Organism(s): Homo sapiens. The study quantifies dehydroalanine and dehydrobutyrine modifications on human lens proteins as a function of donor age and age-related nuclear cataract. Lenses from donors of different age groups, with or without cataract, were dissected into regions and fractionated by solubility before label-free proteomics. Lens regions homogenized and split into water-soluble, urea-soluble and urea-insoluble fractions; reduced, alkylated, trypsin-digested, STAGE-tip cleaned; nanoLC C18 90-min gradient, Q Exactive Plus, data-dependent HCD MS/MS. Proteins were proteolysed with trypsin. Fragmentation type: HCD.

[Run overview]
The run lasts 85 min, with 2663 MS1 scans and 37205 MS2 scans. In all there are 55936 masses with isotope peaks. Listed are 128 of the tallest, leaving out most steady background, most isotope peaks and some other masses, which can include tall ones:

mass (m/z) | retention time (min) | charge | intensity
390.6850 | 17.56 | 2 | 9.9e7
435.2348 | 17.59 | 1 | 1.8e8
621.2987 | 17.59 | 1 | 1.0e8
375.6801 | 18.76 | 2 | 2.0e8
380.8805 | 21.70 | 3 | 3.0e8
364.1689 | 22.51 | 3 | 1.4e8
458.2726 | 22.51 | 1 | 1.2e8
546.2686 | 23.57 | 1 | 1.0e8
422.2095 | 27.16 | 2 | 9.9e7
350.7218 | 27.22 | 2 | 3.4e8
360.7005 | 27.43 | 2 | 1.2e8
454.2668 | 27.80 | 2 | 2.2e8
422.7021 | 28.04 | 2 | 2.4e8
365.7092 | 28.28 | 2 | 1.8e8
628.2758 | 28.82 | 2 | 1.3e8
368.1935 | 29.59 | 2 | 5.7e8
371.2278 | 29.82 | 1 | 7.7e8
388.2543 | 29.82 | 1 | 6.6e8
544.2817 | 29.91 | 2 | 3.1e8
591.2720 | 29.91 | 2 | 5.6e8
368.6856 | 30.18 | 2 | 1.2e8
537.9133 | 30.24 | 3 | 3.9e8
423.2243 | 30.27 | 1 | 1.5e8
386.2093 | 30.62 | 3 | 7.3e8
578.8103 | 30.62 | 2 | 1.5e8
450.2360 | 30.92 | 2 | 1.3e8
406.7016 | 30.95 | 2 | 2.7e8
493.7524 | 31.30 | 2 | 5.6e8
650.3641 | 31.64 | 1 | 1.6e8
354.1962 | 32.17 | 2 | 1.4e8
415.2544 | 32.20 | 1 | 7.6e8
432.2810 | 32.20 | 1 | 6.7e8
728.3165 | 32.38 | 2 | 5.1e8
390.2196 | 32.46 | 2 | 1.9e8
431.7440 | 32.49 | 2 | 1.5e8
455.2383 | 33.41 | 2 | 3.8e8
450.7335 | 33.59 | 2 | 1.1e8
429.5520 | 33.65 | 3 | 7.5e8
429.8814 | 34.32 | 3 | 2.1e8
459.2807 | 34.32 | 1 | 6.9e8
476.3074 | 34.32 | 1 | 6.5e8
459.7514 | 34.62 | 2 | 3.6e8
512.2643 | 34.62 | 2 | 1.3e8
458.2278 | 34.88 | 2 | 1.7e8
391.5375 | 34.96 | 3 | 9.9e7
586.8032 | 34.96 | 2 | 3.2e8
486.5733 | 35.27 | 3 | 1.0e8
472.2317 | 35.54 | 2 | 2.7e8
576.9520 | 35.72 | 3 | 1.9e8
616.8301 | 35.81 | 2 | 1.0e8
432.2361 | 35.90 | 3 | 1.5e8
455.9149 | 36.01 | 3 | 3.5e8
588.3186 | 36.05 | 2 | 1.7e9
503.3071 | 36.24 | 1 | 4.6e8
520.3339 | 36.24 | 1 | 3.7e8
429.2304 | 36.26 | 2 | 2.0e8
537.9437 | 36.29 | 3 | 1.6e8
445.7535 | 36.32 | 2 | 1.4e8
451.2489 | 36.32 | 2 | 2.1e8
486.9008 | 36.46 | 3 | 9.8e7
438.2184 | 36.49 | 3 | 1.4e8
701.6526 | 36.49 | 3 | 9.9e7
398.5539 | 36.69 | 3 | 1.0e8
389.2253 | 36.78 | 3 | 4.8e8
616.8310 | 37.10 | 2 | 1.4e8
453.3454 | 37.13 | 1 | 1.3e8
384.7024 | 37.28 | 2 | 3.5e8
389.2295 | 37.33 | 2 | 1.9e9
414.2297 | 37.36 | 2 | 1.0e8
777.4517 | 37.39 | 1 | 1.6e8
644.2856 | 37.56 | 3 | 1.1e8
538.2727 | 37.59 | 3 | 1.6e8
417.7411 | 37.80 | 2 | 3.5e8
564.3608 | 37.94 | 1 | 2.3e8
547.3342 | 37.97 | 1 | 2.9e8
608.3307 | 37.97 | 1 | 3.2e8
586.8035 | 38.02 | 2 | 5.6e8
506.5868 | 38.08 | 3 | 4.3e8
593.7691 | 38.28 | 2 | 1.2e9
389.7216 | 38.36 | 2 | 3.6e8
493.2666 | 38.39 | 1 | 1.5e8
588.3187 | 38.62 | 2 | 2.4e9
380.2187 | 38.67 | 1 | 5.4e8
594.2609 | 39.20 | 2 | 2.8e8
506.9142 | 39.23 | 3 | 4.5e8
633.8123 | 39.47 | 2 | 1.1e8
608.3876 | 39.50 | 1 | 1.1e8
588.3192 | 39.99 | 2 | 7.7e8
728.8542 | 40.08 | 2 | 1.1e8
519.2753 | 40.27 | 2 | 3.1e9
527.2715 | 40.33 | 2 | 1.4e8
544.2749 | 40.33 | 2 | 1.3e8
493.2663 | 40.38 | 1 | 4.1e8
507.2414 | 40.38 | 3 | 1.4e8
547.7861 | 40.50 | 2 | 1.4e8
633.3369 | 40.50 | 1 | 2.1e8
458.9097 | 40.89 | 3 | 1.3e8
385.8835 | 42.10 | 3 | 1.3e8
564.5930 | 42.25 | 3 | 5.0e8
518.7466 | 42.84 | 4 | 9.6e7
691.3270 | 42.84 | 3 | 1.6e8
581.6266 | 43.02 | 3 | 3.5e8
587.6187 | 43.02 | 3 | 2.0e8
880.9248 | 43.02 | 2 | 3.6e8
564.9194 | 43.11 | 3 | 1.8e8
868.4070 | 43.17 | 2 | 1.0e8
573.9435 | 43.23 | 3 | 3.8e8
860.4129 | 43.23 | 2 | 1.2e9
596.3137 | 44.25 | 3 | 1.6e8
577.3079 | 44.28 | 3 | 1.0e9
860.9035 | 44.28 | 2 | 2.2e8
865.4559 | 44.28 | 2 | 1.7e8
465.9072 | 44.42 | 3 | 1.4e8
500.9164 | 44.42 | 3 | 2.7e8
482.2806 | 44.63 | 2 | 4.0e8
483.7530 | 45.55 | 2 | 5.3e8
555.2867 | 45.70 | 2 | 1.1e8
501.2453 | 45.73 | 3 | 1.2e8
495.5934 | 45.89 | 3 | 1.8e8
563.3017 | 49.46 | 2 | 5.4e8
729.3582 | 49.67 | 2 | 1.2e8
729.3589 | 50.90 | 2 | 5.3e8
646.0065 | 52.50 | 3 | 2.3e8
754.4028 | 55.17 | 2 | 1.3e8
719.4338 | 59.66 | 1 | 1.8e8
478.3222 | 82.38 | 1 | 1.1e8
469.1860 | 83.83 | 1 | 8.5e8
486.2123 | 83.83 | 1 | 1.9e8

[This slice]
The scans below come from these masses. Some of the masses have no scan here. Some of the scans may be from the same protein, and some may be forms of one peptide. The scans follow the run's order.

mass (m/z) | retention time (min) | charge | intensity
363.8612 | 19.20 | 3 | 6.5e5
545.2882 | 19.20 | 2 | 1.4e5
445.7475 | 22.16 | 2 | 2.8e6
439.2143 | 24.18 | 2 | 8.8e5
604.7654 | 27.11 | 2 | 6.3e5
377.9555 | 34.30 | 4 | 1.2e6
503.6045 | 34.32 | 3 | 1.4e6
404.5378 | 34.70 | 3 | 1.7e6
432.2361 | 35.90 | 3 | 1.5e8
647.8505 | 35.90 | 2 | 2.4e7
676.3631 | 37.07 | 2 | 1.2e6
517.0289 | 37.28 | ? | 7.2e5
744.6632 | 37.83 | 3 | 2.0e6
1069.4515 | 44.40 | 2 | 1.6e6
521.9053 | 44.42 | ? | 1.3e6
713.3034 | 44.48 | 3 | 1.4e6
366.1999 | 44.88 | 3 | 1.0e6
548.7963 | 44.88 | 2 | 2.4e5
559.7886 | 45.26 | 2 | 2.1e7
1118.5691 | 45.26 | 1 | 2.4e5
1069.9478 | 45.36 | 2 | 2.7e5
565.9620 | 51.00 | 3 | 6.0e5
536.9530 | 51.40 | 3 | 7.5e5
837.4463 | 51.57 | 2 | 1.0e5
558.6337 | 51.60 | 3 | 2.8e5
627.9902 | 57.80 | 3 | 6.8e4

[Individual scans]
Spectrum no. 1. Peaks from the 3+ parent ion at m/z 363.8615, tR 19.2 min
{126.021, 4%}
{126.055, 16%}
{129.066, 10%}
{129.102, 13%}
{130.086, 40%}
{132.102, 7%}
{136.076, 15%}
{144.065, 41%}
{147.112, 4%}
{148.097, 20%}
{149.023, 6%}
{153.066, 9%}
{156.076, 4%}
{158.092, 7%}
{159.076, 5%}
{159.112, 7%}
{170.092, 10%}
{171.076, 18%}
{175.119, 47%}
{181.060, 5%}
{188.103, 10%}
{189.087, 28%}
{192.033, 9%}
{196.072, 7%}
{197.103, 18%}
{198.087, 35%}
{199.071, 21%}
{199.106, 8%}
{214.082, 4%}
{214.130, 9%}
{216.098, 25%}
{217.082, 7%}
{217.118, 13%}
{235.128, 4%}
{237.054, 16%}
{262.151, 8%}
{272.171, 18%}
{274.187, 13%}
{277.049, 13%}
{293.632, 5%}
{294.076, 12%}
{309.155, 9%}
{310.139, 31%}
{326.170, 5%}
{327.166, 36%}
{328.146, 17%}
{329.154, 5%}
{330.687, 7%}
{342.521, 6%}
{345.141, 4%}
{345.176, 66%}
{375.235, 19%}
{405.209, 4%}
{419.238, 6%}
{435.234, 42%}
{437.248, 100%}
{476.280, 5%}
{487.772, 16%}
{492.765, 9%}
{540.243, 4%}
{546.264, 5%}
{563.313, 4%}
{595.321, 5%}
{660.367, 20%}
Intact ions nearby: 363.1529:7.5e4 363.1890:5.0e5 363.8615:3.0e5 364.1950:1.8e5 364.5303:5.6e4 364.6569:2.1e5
Peaks accounted for:
- y(1), 175.12
- y(2), 274.19
- y(3), 375.24
- y(4), 476.28
- y(5), 563.31
- y(6), 660.37
- y(6)^2, 330.69
- y(8)^2, 437.25
- y(9)^2, 487.77
- b(2), 217.08
- y(1)-NH3, 158.09
- b(2)-H2O, 199.07
- a(2), 189.09
Best hit: DTGRPSTTVR - 99%

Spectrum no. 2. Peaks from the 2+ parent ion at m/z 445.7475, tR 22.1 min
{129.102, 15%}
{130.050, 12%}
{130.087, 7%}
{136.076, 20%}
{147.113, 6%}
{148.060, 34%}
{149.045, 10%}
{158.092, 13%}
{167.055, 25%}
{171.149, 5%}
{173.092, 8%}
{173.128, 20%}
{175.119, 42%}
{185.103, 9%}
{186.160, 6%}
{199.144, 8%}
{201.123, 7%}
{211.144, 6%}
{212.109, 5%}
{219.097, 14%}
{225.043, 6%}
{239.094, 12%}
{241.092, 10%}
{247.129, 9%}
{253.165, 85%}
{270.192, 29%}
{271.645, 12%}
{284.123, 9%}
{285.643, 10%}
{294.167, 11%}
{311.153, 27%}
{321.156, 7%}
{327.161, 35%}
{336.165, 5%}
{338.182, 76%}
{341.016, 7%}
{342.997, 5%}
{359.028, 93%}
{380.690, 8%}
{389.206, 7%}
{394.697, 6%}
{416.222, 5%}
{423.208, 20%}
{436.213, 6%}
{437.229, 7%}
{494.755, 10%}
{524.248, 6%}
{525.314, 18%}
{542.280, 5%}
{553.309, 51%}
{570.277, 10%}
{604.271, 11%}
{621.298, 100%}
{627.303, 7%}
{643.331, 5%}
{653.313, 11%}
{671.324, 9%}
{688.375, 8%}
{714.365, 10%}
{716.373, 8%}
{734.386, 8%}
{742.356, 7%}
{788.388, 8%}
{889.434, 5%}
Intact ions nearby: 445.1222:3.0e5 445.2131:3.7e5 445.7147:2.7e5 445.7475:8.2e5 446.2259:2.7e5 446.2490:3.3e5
Peaks accounted for:
- y(1), 175.12
- y(2), 338.18
- y(4), 524.25
- y(5), 621.30
- y(5)^2, 311.15
- y(6)^2, 389.21
- b(2), 270.19
- b(5), 553.31
- b(6), 716.37
- y(1)-NH3, 158.09
- y(2)-NH3, 321.16
- y(5)-NH3, 604.27
- y(6)-NH3^2, 380.69
- b(2)-NH3, 253.17
- a(5), 525.31
- a(6), 688.38
- precursor-NH3^2, 437.23
- int PGE, 284.12
- imm. Y, 136.08
Best hit: LRPGEYR - 98%

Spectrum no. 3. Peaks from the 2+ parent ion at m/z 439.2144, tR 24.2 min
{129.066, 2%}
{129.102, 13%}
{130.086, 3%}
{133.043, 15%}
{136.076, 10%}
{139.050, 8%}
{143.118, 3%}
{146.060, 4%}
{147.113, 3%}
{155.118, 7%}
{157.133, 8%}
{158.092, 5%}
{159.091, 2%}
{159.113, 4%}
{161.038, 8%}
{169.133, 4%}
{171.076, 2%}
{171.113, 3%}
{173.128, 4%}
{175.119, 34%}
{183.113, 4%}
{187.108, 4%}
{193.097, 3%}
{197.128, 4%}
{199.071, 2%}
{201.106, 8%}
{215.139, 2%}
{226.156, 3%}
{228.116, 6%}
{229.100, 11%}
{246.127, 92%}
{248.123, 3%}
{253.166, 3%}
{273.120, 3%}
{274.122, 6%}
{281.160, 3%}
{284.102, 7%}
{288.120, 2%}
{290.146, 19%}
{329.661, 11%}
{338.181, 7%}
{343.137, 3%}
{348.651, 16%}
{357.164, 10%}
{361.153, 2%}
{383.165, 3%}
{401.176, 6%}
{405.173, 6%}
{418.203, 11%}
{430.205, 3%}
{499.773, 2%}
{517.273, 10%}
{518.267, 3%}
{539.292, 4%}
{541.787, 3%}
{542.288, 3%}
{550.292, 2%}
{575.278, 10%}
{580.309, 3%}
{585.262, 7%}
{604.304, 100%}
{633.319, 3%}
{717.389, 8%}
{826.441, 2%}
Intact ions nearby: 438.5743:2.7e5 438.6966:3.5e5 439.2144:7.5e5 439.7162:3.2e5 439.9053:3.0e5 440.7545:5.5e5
Peaks accounted for:
- y(1), 175.12
- y(2), 290.15
- y(3), 418.20
- y(4), 517.27
- y(5), 604.30
- y(6), 717.39
- b(2), 274.12
- b(3), 361.15
- y(1)-NH3, 158.09
- y(2)-NH3, 273.12
- y(3)-NH3, 401.18
- a(1), 133.04
- a(2), 246.13
- precursor-H2O^2, 430.21
- int SV-CO, 159.11
- int SV, 187.11
Best hit: C(+57.02)ISVQDR - 99%

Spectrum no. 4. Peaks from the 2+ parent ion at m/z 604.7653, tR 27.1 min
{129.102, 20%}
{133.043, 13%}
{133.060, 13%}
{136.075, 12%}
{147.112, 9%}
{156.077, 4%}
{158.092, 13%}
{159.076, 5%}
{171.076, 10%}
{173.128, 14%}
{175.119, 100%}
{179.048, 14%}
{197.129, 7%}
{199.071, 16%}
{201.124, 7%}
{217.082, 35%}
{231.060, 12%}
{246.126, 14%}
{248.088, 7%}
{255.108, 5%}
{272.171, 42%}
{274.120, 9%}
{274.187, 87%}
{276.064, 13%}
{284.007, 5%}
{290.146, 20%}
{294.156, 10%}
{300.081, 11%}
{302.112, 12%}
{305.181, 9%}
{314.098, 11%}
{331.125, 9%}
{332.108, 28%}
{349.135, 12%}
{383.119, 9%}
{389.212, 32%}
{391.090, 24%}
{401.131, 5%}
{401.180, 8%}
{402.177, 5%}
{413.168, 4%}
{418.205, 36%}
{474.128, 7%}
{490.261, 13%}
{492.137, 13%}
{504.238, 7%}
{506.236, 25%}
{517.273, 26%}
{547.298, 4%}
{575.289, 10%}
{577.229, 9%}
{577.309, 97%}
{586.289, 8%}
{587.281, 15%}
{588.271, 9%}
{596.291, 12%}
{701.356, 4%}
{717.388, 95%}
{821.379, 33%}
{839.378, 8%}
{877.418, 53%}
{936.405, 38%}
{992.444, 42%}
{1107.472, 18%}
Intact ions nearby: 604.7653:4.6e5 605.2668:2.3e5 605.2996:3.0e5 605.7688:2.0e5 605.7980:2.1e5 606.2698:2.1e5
Compared with scan 3, the neutral mass is about 331.10 Da heavier. The peaks in common include scan 3's y(1), y(2), y(3), y(4) and y(6).
Peaks accounted for:
- y(1), 175.12
- y(2), 290.15
- y(3), 418.21
- y(4), 517.27
- y(6), 717.39
- y(7), 877.42
- y(8), 992.44
- y(9), 1107.47
- b(2), 217.08
- b(3), 332.11
- b(4), 492.14
- y(1)-NH3, 158.09
- y(3)-NH3, 401.18
- y(5)-H2O, 586.29
- y(5)-NH3, 587.28
- b(2)-H2O, 199.07
- b(3)-H2O, 314.10
- b(4)-H2O, 474.13
- int IS-CO, 173.13
- int IS, 201.12
- int DD, 231.06
- int C(+57.02)I-CO, 246.13
- int C(+57.02)I, 274.12
- int DC(+57.02), 276.06
- int DDC(+57.02), 391.09
- imm. C(cam), 133.04
Best hit: TDDC(+57.02)ISVQDR - 99%

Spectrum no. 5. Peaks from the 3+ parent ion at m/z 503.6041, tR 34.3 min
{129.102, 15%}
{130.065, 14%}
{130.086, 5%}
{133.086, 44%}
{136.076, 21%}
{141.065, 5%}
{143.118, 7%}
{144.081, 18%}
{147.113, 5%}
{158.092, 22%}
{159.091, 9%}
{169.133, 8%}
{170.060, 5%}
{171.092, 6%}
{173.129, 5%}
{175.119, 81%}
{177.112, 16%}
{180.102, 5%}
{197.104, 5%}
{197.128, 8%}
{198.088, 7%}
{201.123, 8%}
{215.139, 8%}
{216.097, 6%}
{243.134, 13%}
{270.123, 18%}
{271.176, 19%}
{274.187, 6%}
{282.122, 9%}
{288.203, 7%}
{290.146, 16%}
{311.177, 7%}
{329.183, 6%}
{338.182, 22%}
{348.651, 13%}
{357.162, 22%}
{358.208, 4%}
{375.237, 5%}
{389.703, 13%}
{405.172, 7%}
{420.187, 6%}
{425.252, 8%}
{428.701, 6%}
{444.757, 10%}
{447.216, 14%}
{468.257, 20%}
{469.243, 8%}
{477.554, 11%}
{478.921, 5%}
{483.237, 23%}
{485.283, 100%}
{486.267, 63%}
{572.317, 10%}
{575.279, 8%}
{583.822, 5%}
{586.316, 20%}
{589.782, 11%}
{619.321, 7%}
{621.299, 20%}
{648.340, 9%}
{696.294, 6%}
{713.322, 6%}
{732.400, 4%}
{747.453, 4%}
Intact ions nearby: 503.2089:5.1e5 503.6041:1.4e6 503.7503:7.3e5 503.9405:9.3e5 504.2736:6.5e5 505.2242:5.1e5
Against scan 2, this peptide measures about 618.31 Da heavier. Shared peaks include scan 2's y(1), y(2) and y(5).
Peaks accounted for:
- y(1), 175.12
- y(2), 338.18
- y(5), 621.30
- y(9)^2, 583.82
- y(10)^2, 648.34
- b(5), 619.32
- b(6), 732.40
- b(7)^2, 444.76
- b(10)^2, 586.32
- y(1)-NH3, 158.09
- b(2)-NH3, 197.10
- imm. Y, 136.08
Best hit: GRQ(+0.98)YLLRPGEYR - 98%

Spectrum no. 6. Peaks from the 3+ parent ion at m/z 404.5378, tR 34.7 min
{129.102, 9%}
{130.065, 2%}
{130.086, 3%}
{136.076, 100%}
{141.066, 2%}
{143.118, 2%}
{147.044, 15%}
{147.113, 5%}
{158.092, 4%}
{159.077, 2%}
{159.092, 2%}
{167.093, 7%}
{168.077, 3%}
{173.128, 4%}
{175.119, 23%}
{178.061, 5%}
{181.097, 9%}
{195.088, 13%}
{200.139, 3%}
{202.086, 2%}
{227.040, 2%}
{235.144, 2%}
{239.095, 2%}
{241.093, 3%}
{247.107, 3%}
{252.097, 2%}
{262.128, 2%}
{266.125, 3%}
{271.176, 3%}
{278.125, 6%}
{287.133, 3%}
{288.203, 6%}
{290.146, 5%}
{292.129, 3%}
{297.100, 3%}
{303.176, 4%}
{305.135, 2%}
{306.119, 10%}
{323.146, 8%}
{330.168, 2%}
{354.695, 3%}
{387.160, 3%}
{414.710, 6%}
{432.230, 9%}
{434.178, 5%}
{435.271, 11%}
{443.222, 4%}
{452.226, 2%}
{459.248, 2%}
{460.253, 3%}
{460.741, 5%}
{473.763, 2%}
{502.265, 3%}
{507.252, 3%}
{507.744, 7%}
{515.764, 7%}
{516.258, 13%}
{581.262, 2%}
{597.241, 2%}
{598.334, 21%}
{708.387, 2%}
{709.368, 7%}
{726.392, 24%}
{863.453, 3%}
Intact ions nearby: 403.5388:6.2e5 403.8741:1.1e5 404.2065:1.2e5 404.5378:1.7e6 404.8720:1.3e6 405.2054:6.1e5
Peaks accounted for:
- y(1), 175.12
- y(2), 288.20
- y(3), 435.27
- y(4), 598.33
- y(5), 726.39
- y(6), 863.45
- y(6)^2, 432.23
- y(7)^2, 460.74
- b(2), 292.13
- y(1)-NH3, 158.09
- y(2)-NH3, 271.18
- y(5)-NH3, 709.37
- y(7)-NH3^2, 452.23
- y(8)-NH3^2, 516.26
- b(5)-NH3, 597.24
- int GH-CO, 167.09
- int GH, 195.09
- int HQ, 266.13
- int QGH, 323.15
- imm. Y, 136.08
Best hit: YQGHQYFLR - 99%

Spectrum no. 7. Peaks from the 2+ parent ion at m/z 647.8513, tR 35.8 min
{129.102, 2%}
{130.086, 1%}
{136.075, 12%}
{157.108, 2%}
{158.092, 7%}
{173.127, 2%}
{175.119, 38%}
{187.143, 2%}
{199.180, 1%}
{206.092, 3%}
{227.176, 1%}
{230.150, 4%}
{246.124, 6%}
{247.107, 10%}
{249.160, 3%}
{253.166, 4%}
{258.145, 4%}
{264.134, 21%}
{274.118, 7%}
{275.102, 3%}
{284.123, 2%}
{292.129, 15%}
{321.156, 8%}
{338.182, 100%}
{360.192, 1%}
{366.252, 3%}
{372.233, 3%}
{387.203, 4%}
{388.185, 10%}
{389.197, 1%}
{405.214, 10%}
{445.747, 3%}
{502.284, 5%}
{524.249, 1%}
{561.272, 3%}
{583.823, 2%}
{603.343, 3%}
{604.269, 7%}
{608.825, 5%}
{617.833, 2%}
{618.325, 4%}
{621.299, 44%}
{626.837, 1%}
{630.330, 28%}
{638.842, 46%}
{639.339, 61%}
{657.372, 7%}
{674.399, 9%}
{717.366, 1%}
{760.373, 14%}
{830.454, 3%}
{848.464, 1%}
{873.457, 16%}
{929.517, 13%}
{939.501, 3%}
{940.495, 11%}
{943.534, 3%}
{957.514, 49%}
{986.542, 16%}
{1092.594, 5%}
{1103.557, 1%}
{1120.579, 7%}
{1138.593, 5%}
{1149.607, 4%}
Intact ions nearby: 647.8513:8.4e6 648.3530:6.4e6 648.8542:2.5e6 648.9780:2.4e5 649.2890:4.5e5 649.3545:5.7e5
Relative to scan 2, the neutral mass is about 404.21 Da heavier. The peaks in common include that scan's y(1), y(2), y(4) and y(5). Shifted by that mass: scan 2's b(2) to 674.40 (b(5) here), b(5) to 957.51 (b(8) here), b(6) to 1120.58 (b(9) here).
Peaks accounted for:
- y(1), 175.12
- y(2), 338.18
- y(4), 524.25
- y(5), 621.30
- y(7)^2, 445.75
- y(8)^2, 502.28
- y(9)^2, 583.82
- b(2), 292.13
- b(3), 405.21
- b(5), 674.40
- b(8), 957.51
- b(9), 1120.58
- y(1)-H2O, 157.11
- y(1)-NH3, 158.09
- y(2)-NH3, 321.16
- y(5)-NH3, 604.27
- y(6)-NH3, 760.37
- y(7)-NH3, 873.46
- y(8)-NH3, 986.54
- y(9)-NH3, 1149.61
- b(2)-H2O, 274.12
- b(2)-NH3, 275.10
- b(3)-H2O, 387.20
- b(3)-NH3, 388.19
- b(5)-NH3, 657.37
- b(8)-H2O, 939.50
- b(8)-NH3, 940.50
- b(9)-NH3, 1103.56
- a(2), 264.13
- a(8), 929.52
- precursor-H2O^2, 638.84
- precursor-NH3^2, 639.34
- int LL-CO, 199.18
- int LL, 227.18
- int PGE, 284.12
- imm. Y, 136.08
Best hit: QYLLRPGEYR - 99%

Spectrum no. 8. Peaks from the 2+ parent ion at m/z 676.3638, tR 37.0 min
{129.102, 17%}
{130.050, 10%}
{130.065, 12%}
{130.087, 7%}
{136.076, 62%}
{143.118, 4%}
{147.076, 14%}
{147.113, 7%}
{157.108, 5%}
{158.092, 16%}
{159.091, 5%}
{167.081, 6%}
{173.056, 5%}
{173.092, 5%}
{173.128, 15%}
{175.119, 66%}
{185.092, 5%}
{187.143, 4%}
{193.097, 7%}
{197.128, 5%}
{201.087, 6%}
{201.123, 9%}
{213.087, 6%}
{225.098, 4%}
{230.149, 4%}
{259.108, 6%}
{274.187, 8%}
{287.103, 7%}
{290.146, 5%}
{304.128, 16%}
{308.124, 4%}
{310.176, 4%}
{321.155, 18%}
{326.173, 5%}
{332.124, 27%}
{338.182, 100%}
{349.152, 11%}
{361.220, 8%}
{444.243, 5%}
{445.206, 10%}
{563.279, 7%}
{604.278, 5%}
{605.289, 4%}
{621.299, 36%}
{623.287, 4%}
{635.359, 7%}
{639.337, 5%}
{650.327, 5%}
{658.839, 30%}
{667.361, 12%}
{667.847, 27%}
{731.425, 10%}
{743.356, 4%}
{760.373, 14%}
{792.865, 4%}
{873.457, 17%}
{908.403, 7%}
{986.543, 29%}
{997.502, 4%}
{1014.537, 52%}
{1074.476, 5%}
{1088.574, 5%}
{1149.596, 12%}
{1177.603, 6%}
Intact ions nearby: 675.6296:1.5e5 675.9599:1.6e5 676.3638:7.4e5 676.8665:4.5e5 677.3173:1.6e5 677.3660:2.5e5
Peaks accounted for:
- y(1), 175.12
- y(2), 338.18
- y(5), 621.30
- b(2), 349.15
- b(5), 731.43
- b(8), 1014.54
- b(9), 1177.60
- y(1)-H2O, 157.11
- y(5)-NH3, 604.28
- y(6)-NH3, 760.37
- y(7)-NH3, 873.46
- y(8)-NH3, 986.54
- y(9)-NH3, 1149.60
- b(2)-NH3, 332.12
- b(3)-NH3, 445.21
- b(8)-NH3, 997.50
- a(1), 158.09
- a(2), 321.16
- precursor-NH3^2, 667.85
- imm. Y, 136.08
Best hit: (+57.02)-QYLLRPGEYR - 30%

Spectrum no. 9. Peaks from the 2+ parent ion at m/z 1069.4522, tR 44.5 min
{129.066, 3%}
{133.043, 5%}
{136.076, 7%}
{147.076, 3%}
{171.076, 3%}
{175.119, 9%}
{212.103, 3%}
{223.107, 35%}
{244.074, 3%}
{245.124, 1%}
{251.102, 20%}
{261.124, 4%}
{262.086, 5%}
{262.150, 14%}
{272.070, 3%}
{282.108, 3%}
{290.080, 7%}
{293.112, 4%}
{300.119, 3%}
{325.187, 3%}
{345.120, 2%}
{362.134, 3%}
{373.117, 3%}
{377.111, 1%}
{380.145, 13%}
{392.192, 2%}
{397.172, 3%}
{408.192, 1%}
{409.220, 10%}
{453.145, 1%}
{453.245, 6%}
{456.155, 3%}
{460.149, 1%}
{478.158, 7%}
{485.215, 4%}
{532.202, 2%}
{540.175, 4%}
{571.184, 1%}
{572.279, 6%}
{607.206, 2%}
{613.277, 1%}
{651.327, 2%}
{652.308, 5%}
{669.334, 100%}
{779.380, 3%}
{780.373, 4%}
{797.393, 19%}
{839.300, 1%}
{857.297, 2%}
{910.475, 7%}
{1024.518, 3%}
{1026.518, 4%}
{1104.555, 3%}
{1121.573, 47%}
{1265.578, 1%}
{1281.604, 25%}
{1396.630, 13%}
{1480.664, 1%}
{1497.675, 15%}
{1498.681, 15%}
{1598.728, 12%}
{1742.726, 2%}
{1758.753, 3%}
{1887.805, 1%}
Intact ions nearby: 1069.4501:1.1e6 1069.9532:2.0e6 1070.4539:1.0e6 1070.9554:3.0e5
Peaks accounted for:
- y(1), 175.12
- y(2), 262.15
- y(3), 409.22
- y(4), 572.28
- y(5), 669.33
- y(6), 797.39
- y(7), 910.48
- y(8), 1024.52
- y(9), 1121.57
- y(10), 1281.60
- y(11), 1396.63
- y(12), 1497.68
- y(13), 1598.73
- y(14), 1758.75
- y(15), 1887.81
- b(2), 251.10
- b(3), 380.15
- b(4), 540.18
- b(7), 857.30
- y(2)-NH3, 245.12
- y(3)-NH3, 392.19
- y(5)-H2O, 651.33
- y(5)-NH3, 652.31
- y(6)-H2O, 779.38
- y(6)-NH3, 780.37
- y(9)-NH3, 1104.56
- b(3)-H2O, 362.13
- a(2), 223.11
- int PN, 212.10
- int C(+57.02)T-H2O, 244.07
- int PY, 261.12
- int C(+57.02)T, 262.09
- int EC(+57.02)-H2O, 272.07
- int EC(+57.02), 290.08
- int YE, 293.11
- int PNL, 325.19
- int DC(+57.02)P, 373.12
- int TDC(+57.02), 377.11
- int PYF, 408.19
- int YEC(+57.02), 453.15
- int PNLQ, 453.25
- int C(+57.02)TTD, 478.16
- int C(+57.02)PNL, 485.22
- imm. C(cam), 133.04
- imm. Y, 136.08
- y(12) iso1, 1498.68
Best hit: SYEC(+57.02)TTDC(+57.02)PNLQPYFSR - 99%

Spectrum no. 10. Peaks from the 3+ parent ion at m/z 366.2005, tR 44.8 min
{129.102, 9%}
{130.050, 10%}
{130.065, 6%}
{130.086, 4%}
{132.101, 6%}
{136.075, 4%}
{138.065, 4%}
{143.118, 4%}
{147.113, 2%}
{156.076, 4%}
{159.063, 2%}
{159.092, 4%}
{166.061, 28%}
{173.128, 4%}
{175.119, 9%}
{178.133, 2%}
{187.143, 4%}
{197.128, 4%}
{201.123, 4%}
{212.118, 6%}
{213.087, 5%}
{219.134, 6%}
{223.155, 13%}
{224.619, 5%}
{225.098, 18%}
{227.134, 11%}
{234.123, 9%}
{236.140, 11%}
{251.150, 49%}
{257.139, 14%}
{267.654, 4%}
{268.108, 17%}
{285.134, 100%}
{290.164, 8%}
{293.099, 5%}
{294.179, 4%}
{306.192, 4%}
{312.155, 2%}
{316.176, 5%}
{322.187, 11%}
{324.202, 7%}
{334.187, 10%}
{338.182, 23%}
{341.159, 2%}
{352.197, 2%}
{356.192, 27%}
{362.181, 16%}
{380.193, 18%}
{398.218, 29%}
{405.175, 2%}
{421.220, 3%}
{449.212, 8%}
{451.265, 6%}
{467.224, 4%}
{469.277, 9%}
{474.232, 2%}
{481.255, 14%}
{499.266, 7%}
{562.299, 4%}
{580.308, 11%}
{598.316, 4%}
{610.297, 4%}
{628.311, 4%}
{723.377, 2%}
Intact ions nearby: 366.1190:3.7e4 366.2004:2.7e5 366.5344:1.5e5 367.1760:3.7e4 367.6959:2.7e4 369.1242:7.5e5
Peaks accounted for:
- y(1), 132.10
- y(2), 219.13
- y(3), 356.19
- y(4), 469.28
- y(5), 598.32
- b(2), 285.13
- b(3), 398.22
- b(4), 499.27
- b(5), 628.31
- y(2)-H2O, 201.12
- y(3)-H2O, 338.18
- y(4)-H2O, 451.27
- y(5)-H2O, 580.31
- b(4)-H2O, 481.26
- b(5)-H2O, 610.30
- b(6)-H2O, 723.38
- a(2), 257.14
- int HL-CO, 223.16
- int HS, 225.10
- int HL, 251.15
- int HLT-H2O, 334.19
- int HLT, 352.20
- int EIH-H2O, 362.18
- int EIH, 380.19
- int EIHS, 467.22
Best hit: FHLTEIHSL - 99%

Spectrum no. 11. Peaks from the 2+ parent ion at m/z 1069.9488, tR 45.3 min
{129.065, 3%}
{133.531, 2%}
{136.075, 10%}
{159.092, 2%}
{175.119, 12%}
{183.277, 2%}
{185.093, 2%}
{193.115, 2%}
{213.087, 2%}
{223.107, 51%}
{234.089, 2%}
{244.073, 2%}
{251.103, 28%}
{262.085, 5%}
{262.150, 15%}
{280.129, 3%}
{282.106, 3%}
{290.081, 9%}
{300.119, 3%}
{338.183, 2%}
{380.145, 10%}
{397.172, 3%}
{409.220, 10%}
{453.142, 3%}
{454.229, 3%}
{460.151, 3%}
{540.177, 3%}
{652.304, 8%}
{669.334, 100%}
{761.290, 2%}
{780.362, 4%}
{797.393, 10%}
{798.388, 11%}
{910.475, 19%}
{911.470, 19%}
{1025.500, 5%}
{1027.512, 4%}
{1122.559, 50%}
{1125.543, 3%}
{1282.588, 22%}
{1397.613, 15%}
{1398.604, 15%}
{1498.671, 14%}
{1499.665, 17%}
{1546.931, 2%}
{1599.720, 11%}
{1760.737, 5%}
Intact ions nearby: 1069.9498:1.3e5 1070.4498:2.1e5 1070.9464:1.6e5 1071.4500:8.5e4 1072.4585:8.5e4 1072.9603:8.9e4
Relative to scan 9, this peptide measures about 0.99 Da heavier. The peaks in common include that scan's b(3), b(4), y(1), y(2), y(3), y(5), y(6) and y(7). Moved by the same mass: scan 9's y(8) to 1025.50, y(9) to 1122.56, y(10) to 1282.59, y(11) to 1397.61, y(12) to 1498.67.
Peaks accounted for:
- y(1), 175.12
- y(2), 262.15
- y(3), 409.22
- y(5), 669.33
- y(6), 797.39
- y(7), 910.48
- y(8), 1025.50
- y(9), 1122.56
- y(10), 1282.59
- y(11), 1397.61
- y(12), 1498.67
- y(13), 1599.72
- b(2), 251.10
- b(3), 380.15
- b(4), 540.18
- y(5)-NH3, 652.30
- y(6)-NH3, 780.36
- a(2), 223.11
- int PN(+0.98)-CO, 185.09
- int PN(+0.98), 213.09
- int C(+57.02)T-CO, 234.09
- int C(+57.02)T-H2O, 244.07
- int C(+57.02)T, 262.09
- int EC(+57.02), 290.08
- int YEC(+57.02), 453.14
- int PN(+0.98)LQ, 454.23
- imm. Y, 136.08
- y(12) iso1, 1499.67
Best hit: SYEC(+57.02)TTDC(+57.02)PN(+0.98)LQPYFSR - 95%

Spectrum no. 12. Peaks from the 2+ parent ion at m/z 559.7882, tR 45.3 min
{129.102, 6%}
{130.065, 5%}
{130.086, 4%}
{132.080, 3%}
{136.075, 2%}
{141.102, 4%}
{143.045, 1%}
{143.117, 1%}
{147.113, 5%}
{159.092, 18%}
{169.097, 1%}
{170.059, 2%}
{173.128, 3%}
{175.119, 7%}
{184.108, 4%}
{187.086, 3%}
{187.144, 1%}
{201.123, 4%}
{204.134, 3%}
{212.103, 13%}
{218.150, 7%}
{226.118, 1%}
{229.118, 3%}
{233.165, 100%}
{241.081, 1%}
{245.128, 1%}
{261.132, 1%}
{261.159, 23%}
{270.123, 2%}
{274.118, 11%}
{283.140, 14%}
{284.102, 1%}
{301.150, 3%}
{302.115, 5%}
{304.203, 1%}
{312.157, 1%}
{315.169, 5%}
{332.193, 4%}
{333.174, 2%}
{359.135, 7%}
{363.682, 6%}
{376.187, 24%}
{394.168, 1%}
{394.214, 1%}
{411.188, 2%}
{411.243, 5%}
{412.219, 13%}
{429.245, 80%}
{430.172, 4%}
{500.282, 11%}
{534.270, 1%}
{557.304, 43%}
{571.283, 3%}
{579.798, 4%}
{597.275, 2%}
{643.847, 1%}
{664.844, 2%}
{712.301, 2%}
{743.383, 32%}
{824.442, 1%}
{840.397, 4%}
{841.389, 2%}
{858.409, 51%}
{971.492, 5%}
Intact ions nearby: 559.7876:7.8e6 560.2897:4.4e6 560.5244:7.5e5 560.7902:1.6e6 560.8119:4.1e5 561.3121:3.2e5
Peaks accounted for:
- y(1), 147.11
- y(2), 218.15
- y(3), 332.19
- y(4), 429.25
- y(5), 500.28
- y(6), 557.30
- y(7), 743.38
- y(8), 858.41
- y(9), 971.49
- b(2), 261.16
- b(3), 376.19
- y(1)-H2O, 129.10
- y(1)-NH3, 130.09
- y(2)-NH3, 201.12
- y(3)-NH3, 315.17
- y(4)-NH3, 412.22
- y(7)-NH3^2, 363.68
- y(8)-H2O, 840.40
- y(8)-NH3, 841.39
- a(2), 233.17
- int AP-CO, 141.10
- int AP, 169.10
- int PN-CO, 184.11
- int PN, 212.10
- int GAP, 226.12
- int LD, 229.12
- int DW-CO, 274.12
- int APN, 283.14
- int DW, 302.12
- int DWG, 359.14
- int DWGA, 430.17
- imm. W, 159.09
Best hit: FLDWGAPNAK - 99%

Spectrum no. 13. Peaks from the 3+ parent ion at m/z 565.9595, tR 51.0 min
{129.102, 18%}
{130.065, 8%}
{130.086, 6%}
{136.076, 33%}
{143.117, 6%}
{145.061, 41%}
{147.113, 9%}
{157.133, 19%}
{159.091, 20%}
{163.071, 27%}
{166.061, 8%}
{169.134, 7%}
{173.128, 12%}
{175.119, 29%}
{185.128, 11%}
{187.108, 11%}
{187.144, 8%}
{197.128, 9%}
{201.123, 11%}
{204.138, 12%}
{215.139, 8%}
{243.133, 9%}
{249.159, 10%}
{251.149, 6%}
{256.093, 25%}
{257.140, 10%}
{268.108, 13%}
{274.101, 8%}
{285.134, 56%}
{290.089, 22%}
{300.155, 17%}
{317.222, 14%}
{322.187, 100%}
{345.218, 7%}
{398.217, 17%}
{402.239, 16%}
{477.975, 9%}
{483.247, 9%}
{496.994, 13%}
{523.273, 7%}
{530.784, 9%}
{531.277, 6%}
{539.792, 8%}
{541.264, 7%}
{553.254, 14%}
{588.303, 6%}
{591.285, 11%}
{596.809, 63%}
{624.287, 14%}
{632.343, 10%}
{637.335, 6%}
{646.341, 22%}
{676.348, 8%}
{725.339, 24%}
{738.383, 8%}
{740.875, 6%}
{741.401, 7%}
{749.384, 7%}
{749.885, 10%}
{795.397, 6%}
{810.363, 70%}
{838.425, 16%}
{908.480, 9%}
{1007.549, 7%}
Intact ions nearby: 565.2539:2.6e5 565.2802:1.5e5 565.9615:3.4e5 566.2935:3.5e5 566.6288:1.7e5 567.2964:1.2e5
Peaks accounted for:
- y(2), 163.07
- b(2), 285.13
- b(3), 398.22
- b(6), 741.40
- b(8)^2, 483.25
- b(9)^2, 539.79
- b(10)^2, 596.81
- b(11)^2, 646.34
- y(2)-H2O, 145.06
- y(3)-H2O, 274.10
- b(9)-H2O^2, 530.78
- b(10)-NH3^2, 588.30
- b(11)-H2O^2, 637.34
- a(2), 257.14
- int LEG, 300.16
Best hit: FHLTEIHSLNVLEGS - 90%

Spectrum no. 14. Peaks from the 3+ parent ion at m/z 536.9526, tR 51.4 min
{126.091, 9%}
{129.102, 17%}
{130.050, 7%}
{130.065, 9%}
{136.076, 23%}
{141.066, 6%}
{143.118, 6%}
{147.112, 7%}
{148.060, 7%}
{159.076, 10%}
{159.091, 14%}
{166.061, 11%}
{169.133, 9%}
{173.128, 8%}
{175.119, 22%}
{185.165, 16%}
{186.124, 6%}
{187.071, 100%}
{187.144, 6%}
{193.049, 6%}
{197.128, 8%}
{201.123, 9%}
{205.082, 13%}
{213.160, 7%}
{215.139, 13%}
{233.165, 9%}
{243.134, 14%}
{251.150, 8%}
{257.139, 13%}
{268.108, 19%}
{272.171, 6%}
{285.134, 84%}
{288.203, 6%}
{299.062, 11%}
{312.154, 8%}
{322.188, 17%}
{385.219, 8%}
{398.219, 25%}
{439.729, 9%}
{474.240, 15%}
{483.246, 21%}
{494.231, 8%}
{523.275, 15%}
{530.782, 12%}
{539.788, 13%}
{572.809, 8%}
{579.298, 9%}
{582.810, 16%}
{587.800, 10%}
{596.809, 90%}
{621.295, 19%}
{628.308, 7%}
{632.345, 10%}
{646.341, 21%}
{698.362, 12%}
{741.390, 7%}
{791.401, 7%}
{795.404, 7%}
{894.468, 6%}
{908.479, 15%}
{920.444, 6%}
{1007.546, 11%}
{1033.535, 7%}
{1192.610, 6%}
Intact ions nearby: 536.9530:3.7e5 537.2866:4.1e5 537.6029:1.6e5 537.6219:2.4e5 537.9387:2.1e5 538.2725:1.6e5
Against scan 13, the neutral mass is about 87.02 Da lighter. Recurring here: scan 13's b(2), b(3), b(6), b(8)^2, b(9)^2, b(10)^2 and b(11)^2.
Peaks accounted for:
- y(2), 205.08
- b(2), 285.13
- b(3), 398.22
- b(5), 628.31
- b(6), 741.39
- b(7)^2, 439.73
- b(8)^2, 483.25
- b(9)^2, 539.79
- b(10), 1192.61
- b(10)^2, 596.81
- b(11)^2, 646.34
- y(2)-H2O, 187.07
- b(8)-H2O^2, 474.24
- b(9)-H2O^2, 530.78
- b(10)-H2O^2, 587.80
- a(2), 257.14
- int SL-CO, 173.13
- int VL-CO, 185.17
- int LT-CO, 187.14
- int LT-H2O, 197.13
- int SL, 201.12
- int VL, 213.16
- int LT, 215.14
- int EI, 243.13
- int HL, 251.15
Best hit: FHLTEIHSLNVLEG - 99%

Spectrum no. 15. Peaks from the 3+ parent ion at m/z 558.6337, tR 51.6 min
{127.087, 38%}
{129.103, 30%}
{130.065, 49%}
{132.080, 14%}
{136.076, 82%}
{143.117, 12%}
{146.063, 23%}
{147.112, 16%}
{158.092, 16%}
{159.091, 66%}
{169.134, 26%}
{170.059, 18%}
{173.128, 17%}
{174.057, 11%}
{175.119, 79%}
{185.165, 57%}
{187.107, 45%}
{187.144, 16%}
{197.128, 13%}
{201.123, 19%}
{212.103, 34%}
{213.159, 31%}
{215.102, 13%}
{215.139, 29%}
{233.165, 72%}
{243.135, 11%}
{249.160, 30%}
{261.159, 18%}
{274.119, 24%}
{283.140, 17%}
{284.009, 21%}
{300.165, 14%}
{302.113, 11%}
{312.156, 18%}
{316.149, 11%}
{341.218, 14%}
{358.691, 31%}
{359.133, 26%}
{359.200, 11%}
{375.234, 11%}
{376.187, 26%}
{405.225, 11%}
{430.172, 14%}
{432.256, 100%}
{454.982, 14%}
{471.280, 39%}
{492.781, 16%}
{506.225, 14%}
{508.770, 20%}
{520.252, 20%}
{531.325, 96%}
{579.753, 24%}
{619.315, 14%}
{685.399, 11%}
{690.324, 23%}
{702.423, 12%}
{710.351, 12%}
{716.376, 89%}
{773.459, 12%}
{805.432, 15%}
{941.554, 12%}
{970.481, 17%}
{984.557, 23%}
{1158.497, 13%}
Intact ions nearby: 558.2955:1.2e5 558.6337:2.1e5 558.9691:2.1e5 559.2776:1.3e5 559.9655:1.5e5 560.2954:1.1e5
Relative to scan 12, this peptide measures about 555.32 Da heavier. The peaks in common include that scan's b(2) and b(3). Moved by the same mass: that scan's y(1) to 702.42 (y(6) here), y(2) to 773.46 (y(7) here), y(4) to 984.56 (y(9) here).
Peaks accounted for:
- y(1), 175.12
- y(3), 375.23
- y(4), 432.26
- y(5), 531.33
- y(6), 702.42
- y(7), 773.46
- y(9), 984.56
- y(9)^2, 492.78
- b(2), 261.16
- b(3), 376.19
- b(6), 690.32
- y(1)-NH3, 158.09
- y(6)-NH3, 685.40
- a(2), 233.17
- int APN, 283.14
- int DWG, 359.13
- int DWGA, 430.17
- imm. W, 159.09
Best hit: FLDWGAPNAK(+43.01)VGSLR - 90%

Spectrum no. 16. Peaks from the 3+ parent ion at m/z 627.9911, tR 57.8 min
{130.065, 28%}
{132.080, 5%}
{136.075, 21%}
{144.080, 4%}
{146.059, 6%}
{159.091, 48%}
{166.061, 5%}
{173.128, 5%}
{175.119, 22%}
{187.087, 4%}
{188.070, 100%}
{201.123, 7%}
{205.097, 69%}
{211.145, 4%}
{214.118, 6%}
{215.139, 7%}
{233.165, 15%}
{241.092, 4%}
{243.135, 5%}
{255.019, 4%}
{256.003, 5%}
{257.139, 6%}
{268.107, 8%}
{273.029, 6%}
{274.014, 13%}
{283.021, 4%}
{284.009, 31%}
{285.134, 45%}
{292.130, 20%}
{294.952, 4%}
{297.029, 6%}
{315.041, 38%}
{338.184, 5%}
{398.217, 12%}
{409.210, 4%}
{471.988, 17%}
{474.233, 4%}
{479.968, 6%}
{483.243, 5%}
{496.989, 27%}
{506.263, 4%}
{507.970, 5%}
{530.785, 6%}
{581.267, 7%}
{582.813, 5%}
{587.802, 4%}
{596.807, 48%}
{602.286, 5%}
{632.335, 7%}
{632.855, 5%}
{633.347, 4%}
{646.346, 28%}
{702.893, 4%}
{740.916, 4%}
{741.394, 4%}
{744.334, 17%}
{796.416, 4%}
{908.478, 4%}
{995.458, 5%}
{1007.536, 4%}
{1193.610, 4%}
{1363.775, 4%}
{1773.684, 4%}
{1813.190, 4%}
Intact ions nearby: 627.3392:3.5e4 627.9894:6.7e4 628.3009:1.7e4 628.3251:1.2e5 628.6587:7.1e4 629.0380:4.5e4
Compared with scan 13, the neutral mass is about 186.09 Da heavier. Recurring here: that scan's b(2), b(3), b(6), b(8)^2, b(10)^2 and b(11)^2.
Peaks accounted for:
- y(1), 205.10
- y(2), 292.13
- b(2), 285.13
- b(3), 398.22
- b(6), 741.39
- b(8)^2, 483.24
- b(10)^2, 596.81
- b(11)^2, 646.35
- b(12)^2, 702.89
- y(1)-H2O, 187.09
- b(8)-H2O^2, 474.23
- b(9)-H2O^2, 530.79
- b(10)-H2O^2, 587.80
- a(2), 257.14
- int IHS, 338.18
- imm. W, 159.09
Best hit: FHLTEIHSLNVLEGSW - 99%

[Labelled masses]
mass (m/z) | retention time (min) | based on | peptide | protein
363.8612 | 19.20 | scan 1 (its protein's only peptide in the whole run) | DTGRPSTTVR | DSG1, a contaminant (rests on one peptide)
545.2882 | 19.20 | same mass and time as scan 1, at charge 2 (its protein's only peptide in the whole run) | DTGRPSTTVR | DSG1, a contaminant (rests on one peptide)
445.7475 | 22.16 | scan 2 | LRPGEYR | CRYGB (or a close relative)
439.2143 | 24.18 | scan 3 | C(+57.02)ISVQDR | CRYGB
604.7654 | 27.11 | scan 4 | TDDC(+57.02)ISVQDR | CRYGB
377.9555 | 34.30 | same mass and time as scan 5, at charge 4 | GRQ(+0.98)YLLRPGEYR | CRYGB
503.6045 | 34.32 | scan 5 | GRQ(+0.98)YLLRPGEYR | CRYGB
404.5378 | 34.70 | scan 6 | YQGHQYFLR | CRYGB (or a close relative)
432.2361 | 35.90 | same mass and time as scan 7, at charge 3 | QYLLRPGEYR | CRYGB
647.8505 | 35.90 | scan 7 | QYLLRPGEYR | CRYGB
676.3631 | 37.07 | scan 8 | (+57.02)-QYLLRPGEYR (only a guess) | CRYGB, if the peptide is right
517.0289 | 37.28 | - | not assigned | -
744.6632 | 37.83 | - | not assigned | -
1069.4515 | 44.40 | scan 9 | SYEC(+57.02)TTDC(+57.02)PNLQPYFSR | CRYGB
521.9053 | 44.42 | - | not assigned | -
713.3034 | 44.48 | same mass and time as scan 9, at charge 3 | SYEC(+57.02)TTDC(+57.02)PNLQPYFSR | CRYGB
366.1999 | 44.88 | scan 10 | FHLTEIHSL | CRYGB
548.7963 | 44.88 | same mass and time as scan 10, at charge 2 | FHLTEIHSL | CRYGB
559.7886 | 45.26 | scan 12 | FLDWGAPNAK | CRYGB
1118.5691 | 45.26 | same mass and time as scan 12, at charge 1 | FLDWGAPNAK | CRYGB
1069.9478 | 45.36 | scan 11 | SYEC(+57.02)TTDC(+57.02)PN(+0.98)LQPYFSR | CRYGB
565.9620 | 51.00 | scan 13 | FHLTEIHSLNVLEGS | CRYGB
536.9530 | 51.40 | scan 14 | FHLTEIHSLNVLEG | CRYGB
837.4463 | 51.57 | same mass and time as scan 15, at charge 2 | FLDWGAPNAK(+43.01)VGSLR | CRYGB
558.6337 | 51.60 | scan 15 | FLDWGAPNAK(+43.01)VGSLR | CRYGB
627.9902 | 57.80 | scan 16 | FHLTEIHSLNVLEGSW | CRYGB

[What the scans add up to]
- Scans 2, 3, 4, 5, 6, 7, 9, 10, 11, 12, 13, 14, 15 and 16: 13 peptides of Gamma-crystallin B (CRYGB, P07316). These scans cover residues 16-32, 51-59, 107-132, 142-153 and 155-169 of its 175 residues. 2 of the peptides could also come from a close relative. Scan 8 may belong here too.